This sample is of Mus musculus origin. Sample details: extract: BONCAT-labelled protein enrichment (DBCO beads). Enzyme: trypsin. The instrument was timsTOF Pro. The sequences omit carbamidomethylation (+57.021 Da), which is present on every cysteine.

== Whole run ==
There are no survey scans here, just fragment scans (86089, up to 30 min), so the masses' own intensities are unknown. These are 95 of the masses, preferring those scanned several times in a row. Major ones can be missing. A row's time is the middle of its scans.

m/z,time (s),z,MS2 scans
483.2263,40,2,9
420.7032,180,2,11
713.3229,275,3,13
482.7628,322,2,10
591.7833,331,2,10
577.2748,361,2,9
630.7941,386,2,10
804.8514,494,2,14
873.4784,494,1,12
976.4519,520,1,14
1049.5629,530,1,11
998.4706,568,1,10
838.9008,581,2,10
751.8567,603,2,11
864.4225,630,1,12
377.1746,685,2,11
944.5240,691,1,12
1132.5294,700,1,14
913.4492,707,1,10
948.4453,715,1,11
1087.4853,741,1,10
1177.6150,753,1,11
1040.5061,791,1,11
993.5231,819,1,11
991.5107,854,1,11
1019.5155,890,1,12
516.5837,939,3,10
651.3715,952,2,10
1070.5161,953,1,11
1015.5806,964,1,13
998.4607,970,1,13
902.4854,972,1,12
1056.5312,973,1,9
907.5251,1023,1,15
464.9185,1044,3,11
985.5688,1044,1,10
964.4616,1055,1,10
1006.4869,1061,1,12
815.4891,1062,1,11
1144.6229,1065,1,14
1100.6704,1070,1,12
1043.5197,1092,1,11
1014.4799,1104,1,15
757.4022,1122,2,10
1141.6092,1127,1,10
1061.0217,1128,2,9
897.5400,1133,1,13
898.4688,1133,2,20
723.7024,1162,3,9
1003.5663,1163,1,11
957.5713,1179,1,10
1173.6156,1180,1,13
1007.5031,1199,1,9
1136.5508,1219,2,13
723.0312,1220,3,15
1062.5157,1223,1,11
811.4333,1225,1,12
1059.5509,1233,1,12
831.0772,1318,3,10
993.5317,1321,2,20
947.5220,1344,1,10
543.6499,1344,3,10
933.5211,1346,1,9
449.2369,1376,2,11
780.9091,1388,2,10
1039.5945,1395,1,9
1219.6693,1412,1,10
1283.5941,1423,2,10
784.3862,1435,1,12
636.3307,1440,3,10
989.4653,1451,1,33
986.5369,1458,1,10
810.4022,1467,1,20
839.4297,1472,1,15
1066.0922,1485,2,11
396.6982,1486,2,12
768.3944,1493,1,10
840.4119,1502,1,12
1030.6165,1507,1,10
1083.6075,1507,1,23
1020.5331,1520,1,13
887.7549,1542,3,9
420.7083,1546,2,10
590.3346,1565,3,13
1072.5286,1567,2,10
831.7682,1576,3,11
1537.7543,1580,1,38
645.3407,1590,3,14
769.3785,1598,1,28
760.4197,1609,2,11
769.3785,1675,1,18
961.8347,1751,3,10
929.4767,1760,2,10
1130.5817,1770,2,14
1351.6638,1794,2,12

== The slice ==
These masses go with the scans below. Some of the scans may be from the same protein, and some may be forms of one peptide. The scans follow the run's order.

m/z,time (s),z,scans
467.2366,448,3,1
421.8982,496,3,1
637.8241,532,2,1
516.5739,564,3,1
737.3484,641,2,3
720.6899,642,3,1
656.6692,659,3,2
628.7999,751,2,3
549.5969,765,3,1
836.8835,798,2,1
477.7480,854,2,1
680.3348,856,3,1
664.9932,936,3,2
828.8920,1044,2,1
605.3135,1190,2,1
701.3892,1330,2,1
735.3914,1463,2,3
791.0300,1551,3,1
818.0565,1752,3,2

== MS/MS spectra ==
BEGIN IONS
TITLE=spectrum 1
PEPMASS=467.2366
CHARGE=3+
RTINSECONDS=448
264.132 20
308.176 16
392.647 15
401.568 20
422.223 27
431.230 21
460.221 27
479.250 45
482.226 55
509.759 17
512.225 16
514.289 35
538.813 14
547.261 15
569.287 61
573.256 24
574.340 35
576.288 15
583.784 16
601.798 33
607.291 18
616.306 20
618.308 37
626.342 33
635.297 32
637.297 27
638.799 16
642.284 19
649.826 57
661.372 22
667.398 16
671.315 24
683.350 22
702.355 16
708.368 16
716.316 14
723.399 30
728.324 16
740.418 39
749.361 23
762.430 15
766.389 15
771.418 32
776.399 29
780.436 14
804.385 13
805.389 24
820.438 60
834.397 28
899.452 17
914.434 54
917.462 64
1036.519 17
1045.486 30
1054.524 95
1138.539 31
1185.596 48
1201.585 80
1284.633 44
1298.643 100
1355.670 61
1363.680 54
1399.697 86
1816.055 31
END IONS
Best match: TPFHTSLHSGTSK
How sure: secure
Source protein: Dematin (Dmtn, Q9WV69)
Identified fragments:
479.25,y5
583.78,b11^2+
616.31,y6
649.83,y12^2+
671.32,b6
683.35,int. PFHTSL
766.39,b7-H2O
899.45,y9-H2O
917.46,y9
1036.52,y10-H2O
1054.52,y10
1201.59,y11
1298.64,y12
1399.70,precursor

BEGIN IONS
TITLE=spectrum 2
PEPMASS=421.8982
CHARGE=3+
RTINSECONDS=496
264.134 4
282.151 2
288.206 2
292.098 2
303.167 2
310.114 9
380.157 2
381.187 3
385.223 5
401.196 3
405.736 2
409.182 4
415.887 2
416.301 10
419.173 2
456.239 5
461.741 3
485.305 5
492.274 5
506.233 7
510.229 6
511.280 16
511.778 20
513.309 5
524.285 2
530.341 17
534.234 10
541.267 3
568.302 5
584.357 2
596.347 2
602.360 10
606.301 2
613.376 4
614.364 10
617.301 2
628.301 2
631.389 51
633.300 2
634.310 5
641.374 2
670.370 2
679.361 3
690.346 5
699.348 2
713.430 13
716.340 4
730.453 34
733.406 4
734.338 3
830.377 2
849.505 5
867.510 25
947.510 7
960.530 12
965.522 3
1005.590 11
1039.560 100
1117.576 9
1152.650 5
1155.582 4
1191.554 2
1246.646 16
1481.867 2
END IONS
Best match: [-18.0106]-ELGDHVTNLRK
How sure: favoured
Source protein: Ferritin heavy chain (Fth1, P09528), if the peptide is right
Identified fragments:
264.13,b3-H2O
310.11,int. GDH
409.18,int. GDHV
415.89,precursor-H2O^3+
416.30,y3
506.23,a5
511.28,y9-H2O^2+
511.78,y9-NH3^2+
513.31,y4-NH3
530.34,y4
534.23,b5
613.38,y5-H2O
614.36,y5-NH3
631.39,y5
633.30,b6
713.43,y6-NH3
716.34,b7-H2O
730.45,y6
734.34,b7
830.38,b8-H2O
849.51,y7-H2O
867.51,y7
965.52,y8-NH3
1039.56,y9
1117.58,b10
1152.65,y10

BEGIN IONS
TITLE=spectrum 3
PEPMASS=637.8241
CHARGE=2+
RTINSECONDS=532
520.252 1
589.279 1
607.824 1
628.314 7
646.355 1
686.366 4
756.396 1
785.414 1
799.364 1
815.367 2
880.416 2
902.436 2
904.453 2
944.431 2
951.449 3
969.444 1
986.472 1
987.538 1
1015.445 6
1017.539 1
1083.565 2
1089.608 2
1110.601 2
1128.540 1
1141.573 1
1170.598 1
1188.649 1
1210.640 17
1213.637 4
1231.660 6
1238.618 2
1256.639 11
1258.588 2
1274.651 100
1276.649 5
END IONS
Best match: GEM[+15.9949]RVPEEALK
How sure: probable
Source protein: Centrosomal protein of 170 kDa (Cep170, Q6A065)
Identified fragments:
589.28,b5
686.37,y6
815.37,b7
880.42,b8-CH4SO
944.43,b8
951.45,b9-CH4SO
1015.45,b9
1128.54,b10

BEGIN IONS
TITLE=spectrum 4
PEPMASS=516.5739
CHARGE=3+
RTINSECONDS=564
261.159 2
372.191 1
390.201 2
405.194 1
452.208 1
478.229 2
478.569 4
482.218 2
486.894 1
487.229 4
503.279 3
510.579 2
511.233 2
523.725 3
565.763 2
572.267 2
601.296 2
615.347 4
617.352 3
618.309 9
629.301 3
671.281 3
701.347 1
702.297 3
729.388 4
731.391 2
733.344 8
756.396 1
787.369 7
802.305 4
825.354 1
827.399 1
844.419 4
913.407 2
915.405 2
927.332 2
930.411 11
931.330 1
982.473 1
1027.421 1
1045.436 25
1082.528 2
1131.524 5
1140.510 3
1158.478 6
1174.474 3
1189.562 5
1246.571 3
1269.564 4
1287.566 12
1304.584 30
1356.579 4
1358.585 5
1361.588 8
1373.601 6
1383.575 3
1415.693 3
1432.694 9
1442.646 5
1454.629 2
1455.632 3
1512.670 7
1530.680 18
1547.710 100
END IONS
Best match: DKDRNWDDIENK
How sure: secure
Source protein: Centrosomal protein of 170 kDa (Cep170, Q6A065)
Identified fragments:
261.16,y2
372.19,y3-H2O
390.20,y3
503.28,y4
510.58,precursor-H2O^3+
618.31,y5
629.30,b5
733.34,y6
930.41,b7
1027.42,b8-H2O
1045.44,b8
1140.51,b9-H2O
1189.56,y9
1269.56,b10-H2O
1287.57,b10
1304.58,y10
1383.58,b11-H2O
1432.69,y11
1547.71,precursor

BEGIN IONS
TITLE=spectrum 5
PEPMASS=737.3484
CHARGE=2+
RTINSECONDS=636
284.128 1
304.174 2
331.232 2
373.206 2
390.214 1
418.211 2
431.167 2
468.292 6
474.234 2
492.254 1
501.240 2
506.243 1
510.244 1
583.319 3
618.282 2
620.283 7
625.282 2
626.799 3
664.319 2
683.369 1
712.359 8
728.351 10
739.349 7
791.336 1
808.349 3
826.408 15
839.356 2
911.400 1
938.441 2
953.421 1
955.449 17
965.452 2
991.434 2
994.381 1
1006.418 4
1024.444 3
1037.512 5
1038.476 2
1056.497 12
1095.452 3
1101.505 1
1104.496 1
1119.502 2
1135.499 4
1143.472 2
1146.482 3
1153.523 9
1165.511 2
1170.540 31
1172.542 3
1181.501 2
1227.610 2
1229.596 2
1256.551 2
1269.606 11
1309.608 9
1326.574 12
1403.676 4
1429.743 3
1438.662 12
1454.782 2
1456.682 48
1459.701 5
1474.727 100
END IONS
Best match: FGVNTENEDHLAK
How sure: secure
Source protein: Phosphodiesterase (Pde4b, B1AWC9)
Identified fragments:
331.23,y3
390.21,a4
418.21,b4
468.29,y4
501.24,b5-H2O
583.32,y5
626.80,y11-NH3^2+
712.36,y6
728.35,precursor-H2O^2+
826.41,y7
955.45,y8
1006.42,b9
1038.48,y9-H2O
1056.50,y9
1143.47,b10
1153.52,y10-NH3
1170.54,y10
1256.55,b11
1269.61,y11
1309.61,y12-NH3

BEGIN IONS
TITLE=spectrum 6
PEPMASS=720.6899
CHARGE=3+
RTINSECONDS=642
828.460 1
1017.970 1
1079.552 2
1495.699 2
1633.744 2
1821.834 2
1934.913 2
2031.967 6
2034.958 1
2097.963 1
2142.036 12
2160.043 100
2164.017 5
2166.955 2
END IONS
Best match: KPLSTPGFHNSEEAISSSGSK
How sure: probable
Source protein: Centrosomal protein of 170 kDa (Cep170, Q6A065)
Identified fragments:
828.46,b8
1079.55,b10
1495.70,b14
1633.74,y16
1821.83,y18
1934.91,y19
2031.97,y20
2160.04,precursor

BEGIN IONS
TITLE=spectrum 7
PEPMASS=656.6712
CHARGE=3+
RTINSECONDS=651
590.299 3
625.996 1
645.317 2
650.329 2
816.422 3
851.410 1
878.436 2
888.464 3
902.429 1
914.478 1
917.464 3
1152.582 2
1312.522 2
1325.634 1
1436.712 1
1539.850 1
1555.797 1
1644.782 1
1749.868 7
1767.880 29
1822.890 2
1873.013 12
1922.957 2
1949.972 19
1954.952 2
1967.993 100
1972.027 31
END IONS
Best match: SLPDRTPFHTSLHSGTSK
How sure: probable
Source protein: Dematin (Dmtn, Q9WV69)
Identified fragments:
816.42,y8
914.48,b8
917.46,y9
1152.58,b10
1555.80,y14
1749.87,y16-H2O
1767.88,y16
1967.99,precursor

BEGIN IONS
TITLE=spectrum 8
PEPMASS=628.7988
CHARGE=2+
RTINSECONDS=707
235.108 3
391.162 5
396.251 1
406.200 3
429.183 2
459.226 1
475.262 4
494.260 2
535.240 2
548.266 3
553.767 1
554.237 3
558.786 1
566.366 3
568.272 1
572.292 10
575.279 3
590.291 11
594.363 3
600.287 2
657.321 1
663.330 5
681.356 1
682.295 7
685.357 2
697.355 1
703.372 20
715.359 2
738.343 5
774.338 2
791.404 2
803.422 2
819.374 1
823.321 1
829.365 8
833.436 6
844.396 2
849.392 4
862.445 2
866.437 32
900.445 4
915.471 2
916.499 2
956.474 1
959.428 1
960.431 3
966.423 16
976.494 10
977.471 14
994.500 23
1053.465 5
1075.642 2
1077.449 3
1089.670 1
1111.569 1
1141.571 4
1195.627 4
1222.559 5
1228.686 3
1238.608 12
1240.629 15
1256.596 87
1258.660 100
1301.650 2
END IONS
Best match: DFQYIDRDGK
How sure: secure
Source protein: Epsin-2 (Epn2, Q8CHU3) (or a close relative)
Identified fragments:
235.11,a2
391.16,b3
475.26,y4
590.29,y5
685.36,y6-H2O
703.37,y6
866.44,y7
976.49,y8-H2O
977.47,y8-NH3
994.50,y8
1053.47,b8
1141.57,y9
1256.60,precursor

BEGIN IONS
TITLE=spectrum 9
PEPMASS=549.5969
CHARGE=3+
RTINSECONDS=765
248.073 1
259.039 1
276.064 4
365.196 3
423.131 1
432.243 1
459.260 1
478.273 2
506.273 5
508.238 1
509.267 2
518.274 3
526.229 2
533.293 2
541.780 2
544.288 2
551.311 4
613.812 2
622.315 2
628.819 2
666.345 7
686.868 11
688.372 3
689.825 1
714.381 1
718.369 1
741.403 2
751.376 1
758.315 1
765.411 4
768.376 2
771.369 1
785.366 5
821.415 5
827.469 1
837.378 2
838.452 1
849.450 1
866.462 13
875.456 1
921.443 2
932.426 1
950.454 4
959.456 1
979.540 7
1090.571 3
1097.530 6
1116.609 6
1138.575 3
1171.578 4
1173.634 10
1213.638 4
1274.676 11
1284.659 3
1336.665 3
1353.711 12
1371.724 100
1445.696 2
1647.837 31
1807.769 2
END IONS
Best match: DCPTGHLTVDEFKK
How sure: secure
Source protein: Hippocalcin-like protein 1 (Hpcal1, P62748)
Identified fragments:
248.07,a2
276.06,b2
506.27,int. PTGHL
551.31,y4
666.35,y5
765.41,y6
849.45,y7-NH3
866.46,y7
979.54,y8
1116.61,y9
1173.63,y10
1274.68,y11
1353.71,y12-H2O
1371.72,y12

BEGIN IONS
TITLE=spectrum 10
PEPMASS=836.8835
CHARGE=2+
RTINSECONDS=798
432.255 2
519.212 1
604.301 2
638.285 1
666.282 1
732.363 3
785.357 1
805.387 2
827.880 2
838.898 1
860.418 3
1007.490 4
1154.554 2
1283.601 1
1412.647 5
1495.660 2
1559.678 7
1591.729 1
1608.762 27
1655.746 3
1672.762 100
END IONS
Best match: IM[+15.9949]EEFFQQGDKER
How sure: secure
Source protein: Phosphodiesterase (Pde4b, B1AWC9)
Identified fragments:
432.26,y3
519.21,b4
604.30,y5
638.29,a5
666.28,b5
732.36,y6
827.88,precursor-H2O^2+
860.42,y7
1007.49,y8
1154.55,y9
1283.60,y10
1412.65,y11
1559.68,y12
1672.76,precursor

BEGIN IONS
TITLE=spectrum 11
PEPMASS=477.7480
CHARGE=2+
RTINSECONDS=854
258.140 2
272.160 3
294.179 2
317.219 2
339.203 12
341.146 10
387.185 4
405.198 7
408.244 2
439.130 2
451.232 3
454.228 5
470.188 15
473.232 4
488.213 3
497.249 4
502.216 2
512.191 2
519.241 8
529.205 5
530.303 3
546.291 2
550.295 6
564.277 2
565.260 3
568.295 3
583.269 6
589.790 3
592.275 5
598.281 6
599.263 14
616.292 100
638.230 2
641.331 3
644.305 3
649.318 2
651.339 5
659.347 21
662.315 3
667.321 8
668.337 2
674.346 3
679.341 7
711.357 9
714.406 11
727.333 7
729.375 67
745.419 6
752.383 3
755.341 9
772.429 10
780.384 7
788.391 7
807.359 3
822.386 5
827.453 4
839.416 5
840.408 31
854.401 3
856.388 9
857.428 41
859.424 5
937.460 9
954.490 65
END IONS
Best match: PQLPNEEK
How sure: secure
Source protein: Centrosomal protein of 170 kDa (Cep170, Q6A065)
Identified fragments:
258.14,y2-H2O
339.20,b3
341.15,int. PNE
387.19,y3-H2O
405.20,y3
454.23,int. LPNE
470.19,int. PNEE
502.22,y4-NH3
519.24,y4
550.30,b5
598.28,y5-H2O
599.26,y5-NH3
616.29,y5
662.32,b6-NH3
679.34,b6
711.36,y6-H2O
729.38,y6
839.42,y7-H2O
840.41,y7-NH3
857.43,y7
954.49,precursor

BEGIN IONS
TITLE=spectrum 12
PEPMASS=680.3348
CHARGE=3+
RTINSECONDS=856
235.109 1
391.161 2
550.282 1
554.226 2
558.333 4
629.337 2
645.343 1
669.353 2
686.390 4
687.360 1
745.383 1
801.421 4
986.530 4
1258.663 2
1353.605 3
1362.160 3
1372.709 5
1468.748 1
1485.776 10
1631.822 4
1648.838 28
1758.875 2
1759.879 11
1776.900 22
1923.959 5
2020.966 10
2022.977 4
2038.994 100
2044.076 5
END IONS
Compared with scan 8, the neutral mass is about 782.40 Da heavier. The peaks in common include that scan's b3. Moved by the same mass: that scan's y6 to 1485.78 (y13 here), y7 to 1648.84 (y14 here), y8 to 1776.90 (y15 here), y9 to 1923.96 (y16 here).
Best match: DFQYIDRDGKDQGINVR
How sure: secure
Source protein: Epsin-2 (Epn2, Q8CHU3)
Identified fragments:
235.11,a2
391.16,b3
550.28,y14^3+
554.23,b4
558.33,y5
629.34,y11^2+
686.39,y6
801.42,y7
986.53,y9
1353.61,b11
1468.75,y13-NH3
1485.78,y13
1631.82,y14-NH3
1648.84,y14
1758.88,y15-H2O
1759.88,y15-NH3
1776.90,y15
1923.96,y16
2038.99,precursor

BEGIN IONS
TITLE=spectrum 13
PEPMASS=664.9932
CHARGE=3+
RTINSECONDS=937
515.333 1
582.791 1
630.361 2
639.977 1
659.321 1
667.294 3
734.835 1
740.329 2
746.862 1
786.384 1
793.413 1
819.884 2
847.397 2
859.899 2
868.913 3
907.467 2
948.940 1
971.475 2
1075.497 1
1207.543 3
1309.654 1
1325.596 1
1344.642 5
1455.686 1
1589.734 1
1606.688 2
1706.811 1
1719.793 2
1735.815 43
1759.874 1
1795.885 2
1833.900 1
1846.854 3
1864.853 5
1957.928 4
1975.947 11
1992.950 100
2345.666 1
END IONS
Best match: KEPFFHGQDNYDQLVR
How sure: secure
Source protein: Casein kinase II subunit alpha' (Csnk2a2, O54833)
Identified fragments:
515.33,y4
630.36,y5
659.32,precursor-NH3^3+
786.38,b6
793.41,y6
819.88,y13^2+
859.90,y14-NH3^2+
907.47,y7
971.48,b8
1344.64,y11
1606.69,b13
1719.79,b14
1735.82,y14
1846.85,y15-H2O
1864.85,y15
1992.95,precursor

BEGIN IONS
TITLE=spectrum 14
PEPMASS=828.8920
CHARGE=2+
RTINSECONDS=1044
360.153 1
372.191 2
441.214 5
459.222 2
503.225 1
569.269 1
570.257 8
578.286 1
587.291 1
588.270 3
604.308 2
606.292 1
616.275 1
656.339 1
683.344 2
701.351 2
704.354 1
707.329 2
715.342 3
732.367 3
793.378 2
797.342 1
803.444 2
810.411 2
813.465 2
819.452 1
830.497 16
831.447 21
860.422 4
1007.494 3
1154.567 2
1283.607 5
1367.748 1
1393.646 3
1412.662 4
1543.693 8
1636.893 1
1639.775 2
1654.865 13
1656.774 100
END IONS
Relative to scan 10, the neutral mass is about 15.98 Da lighter. Recurring here: scan 10's y5, y6, y7, y8, y9, y10 and y11. Shifted by that mass: scan 10's b4 to 503.23, y12 to 1543.69.
Best match: IMEEFFQQGDKER
How sure: secure
Source protein: Phosphodiesterase (Pde4b, B1AWC9)
Identified fragments:
503.23,b4
569.27,y9-NH3^2+
604.31,y5
715.34,y6-NH3
732.37,y6
860.42,y7
1007.49,y8
1154.57,y9
1283.61,y10
1412.66,y11
1543.69,y12
1656.77,precursor

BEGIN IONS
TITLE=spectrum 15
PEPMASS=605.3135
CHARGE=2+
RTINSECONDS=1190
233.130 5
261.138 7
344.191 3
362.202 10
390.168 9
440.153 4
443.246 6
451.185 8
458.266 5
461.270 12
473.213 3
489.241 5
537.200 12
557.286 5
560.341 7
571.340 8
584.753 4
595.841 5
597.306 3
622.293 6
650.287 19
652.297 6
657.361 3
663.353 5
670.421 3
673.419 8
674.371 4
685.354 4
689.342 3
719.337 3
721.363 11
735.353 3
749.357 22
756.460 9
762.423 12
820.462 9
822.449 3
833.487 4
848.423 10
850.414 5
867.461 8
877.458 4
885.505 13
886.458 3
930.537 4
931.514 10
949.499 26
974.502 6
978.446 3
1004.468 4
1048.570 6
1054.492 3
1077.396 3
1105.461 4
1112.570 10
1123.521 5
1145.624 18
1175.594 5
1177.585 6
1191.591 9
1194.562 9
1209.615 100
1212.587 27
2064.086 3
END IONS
Best match: PYEM[+15.9949]LVVTNK
How sure: secure
Source protein: Dematin (Dmtn, Q9WV69)
Identified fragments:
233.13,a2
344.19,y3-H2O
362.20,y3
390.17,b3
461.27,y4
489.24,int. EM[+15.9949]LV
537.20,b4
560.34,y5
622.29,a5
650.29,b5
673.42,y6
685.35,b6-CH4SO
721.36,a6
749.36,b6
756.46,y7-CH4SO
820.46,y7
848.42,b7
885.51,y8-CH4SO
949.50,y8
1048.57,y9-CH4SO
1112.57,y9
1209.62,precursor

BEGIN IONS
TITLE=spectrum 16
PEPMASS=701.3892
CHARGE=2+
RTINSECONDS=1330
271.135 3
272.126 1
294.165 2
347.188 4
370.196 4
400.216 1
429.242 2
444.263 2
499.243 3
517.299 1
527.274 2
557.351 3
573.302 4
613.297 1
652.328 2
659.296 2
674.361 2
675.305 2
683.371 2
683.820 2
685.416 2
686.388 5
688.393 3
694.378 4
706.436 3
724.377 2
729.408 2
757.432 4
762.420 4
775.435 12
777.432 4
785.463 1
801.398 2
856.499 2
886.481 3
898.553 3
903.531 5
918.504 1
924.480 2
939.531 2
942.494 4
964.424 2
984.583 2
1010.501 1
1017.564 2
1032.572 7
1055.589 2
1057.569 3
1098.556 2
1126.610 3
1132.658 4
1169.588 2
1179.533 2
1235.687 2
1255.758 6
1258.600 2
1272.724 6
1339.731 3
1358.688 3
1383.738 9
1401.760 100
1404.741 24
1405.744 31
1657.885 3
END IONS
Best match: [+27.9949]-IEVEKPFAIAKE
How sure: probable
Source protein: Peptidyl-prolyl cis-trans isomerase B (Ppib, P24369)
Identified fragments:
347.19,y3
370.20,b3
499.24,b4
724.38,b6
757.43,y7-H2O
775.44,y7
903.53,y8
924.48,b8-H2O
942.49,b8
1032.57,y9
1055.59,b9
1126.61,b10
1401.76,precursor

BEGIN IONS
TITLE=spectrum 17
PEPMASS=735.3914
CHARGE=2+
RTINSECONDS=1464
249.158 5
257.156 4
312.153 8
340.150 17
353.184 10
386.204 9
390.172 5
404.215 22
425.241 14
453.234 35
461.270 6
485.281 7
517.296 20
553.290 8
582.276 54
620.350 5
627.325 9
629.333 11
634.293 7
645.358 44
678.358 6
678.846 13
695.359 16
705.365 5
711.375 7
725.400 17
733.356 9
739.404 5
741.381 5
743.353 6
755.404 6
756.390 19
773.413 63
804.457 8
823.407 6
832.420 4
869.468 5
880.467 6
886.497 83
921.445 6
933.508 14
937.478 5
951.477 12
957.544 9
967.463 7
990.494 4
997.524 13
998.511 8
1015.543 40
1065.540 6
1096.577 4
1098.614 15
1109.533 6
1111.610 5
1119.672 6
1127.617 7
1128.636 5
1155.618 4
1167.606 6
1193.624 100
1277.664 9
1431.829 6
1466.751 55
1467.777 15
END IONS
Best match: IYPYEMLVVTNK
How sure: secure
Source protein: Dematin (Dmtn, Q9WV69)
Identified fragments:
249.16,a2
461.27,y4
678.85,y11^2+
804.46,y7
933.51,y8
1096.58,y9
1193.62,y10

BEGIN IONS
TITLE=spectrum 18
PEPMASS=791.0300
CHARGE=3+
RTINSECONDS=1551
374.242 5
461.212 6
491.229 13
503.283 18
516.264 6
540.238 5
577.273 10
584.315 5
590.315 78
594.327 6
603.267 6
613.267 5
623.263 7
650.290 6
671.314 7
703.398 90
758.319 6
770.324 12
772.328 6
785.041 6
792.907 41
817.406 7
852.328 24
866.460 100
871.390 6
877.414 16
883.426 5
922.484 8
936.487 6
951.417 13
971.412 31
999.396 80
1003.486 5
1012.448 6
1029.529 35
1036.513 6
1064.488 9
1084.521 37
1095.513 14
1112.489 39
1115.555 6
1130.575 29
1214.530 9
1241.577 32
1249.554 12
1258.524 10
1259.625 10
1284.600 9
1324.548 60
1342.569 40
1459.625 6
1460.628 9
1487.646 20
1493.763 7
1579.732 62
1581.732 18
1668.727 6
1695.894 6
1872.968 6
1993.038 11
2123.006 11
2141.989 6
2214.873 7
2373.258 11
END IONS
Best match: NDPHLCDFIETYYLSEQVK
How sure: secure
Source protein: Ferritin heavy chain (Fth1, P09528)
Identified fragments:
374.24,y3
503.28,y4
577.27,b5
590.32,y5
623.26,int. PHLCD
703.40,y6
785.04,precursor-H2O^3+
852.33,b7
866.46,y7
999.40,b8
1029.53,y8
1112.49,b9
1130.58,y9
1259.63,y10
1324.55,b11-H2O
1342.57,b11
1487.65,b12-H2O
1668.73,b13
2141.99,y17

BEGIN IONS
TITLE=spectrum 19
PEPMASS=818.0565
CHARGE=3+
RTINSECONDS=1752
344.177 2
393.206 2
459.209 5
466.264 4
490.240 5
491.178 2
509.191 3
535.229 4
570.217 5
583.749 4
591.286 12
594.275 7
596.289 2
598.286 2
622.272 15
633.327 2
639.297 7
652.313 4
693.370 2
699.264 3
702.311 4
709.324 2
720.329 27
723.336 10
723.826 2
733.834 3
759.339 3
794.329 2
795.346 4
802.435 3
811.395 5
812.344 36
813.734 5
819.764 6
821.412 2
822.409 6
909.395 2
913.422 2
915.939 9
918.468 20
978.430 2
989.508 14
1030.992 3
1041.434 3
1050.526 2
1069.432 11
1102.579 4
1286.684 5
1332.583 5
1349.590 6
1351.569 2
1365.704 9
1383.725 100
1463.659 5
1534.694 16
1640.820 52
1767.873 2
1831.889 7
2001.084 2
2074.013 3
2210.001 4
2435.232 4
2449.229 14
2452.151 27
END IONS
Best match: IETDYW[+3.9949]PCPPSLAVVETEWR
How sure: probable
Source protein: Dematin (Dmtn, Q9WV69)
Identified fragments:
344.18,b3
459.21,b4
466.26,int. PPSLA
490.24,y3
509.19,int. ETDY
570.22,int. TDYW[+3.9949]
591.29,y4
594.28,a5
622.27,b5
652.31,int. PCPPSL
702.31,y5-H2O
720.33,y5
794.33,b6-H2O
812.34,b6
909.40,b7
915.94,y15^2+
918.47,y7
989.51,y8
1041.43,a8
1069.43,b8
1102.58,y9
1286.68,y11
1332.58,b11-H2O
1365.70,y12-H2O
1383.73,y12
1463.66,b12
1534.69,b13
1640.82,y14
2210.00,y18
2452.15,precursor

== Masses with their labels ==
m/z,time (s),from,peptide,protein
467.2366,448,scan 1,TPFHTSLHSGTSK,Dmtn
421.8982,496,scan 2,[-18.0106]-ELGDHVTNLRK (uncertain),"Fth1, if the peptide is right"
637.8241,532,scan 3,GEM[+15.9949]RVPEEALK,Cep170
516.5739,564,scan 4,DKDRNWDDIENK,Cep170
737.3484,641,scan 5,FGVNTENEDHLAK,Pde4b
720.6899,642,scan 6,KPLSTPGFHNSEEAISSSGSK,Cep170
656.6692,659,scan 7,SLPDRTPFHTSLHSGTSK,Dmtn
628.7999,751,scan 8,DFQYIDRDGK,Epn2 (or a close relative)
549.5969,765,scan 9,DCPTGHLTVDEFKK,Hpcal1
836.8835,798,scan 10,IM[+15.9949]EEFFQQGDKER,Pde4b
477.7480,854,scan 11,PQLPNEEK,Cep170
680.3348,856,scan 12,DFQYIDRDGKDQGINVR,Epn2
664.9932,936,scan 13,KEPFFHGQDNYDQLVR,Csnk2a2
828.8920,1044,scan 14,IMEEFFQQGDKER,Pde4b
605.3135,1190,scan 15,PYEM[+15.9949]LVVTNK,Dmtn
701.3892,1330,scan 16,[+27.9949]-IEVEKPFAIAKE,Ppib
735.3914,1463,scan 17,IYPYEMLVVTNK,Dmtn
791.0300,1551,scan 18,NDPHLCDFIETYYLSEQVK,Fth1
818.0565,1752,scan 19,IETDYW[+3.9949]PCPPSLAVVETEWR,Dmtn

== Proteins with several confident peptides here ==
- Scans 1, 7, 15, 17 and 19: 5 peptides of Dematin (Dmtn, Q9WV69). These scans cover residues 187-206, 269-286 and 342-353 of its 405 residues.
- Scans 3, 4, 6 and 11: 4 peptides of Centrosomal protein of 170 kDa (Cep170, Q6A065). These scans cover residues 101-111, 558-578, 641-648 and 1445-1456 of its 1588 residues.
- Scans 5, 10 and 14: 2 peptides of Phosphodiesterase (Pde4b, B1AWC9). These scans cover residues 328-340 and 582-594 of its 736 residues.
- Scans 8 and 12: 2 peptides of Epsin-2 (Epn2, Q8CHU3). These scans cover residues 108-124 of its 595 residues. 1 of the peptides could also come from a close relative.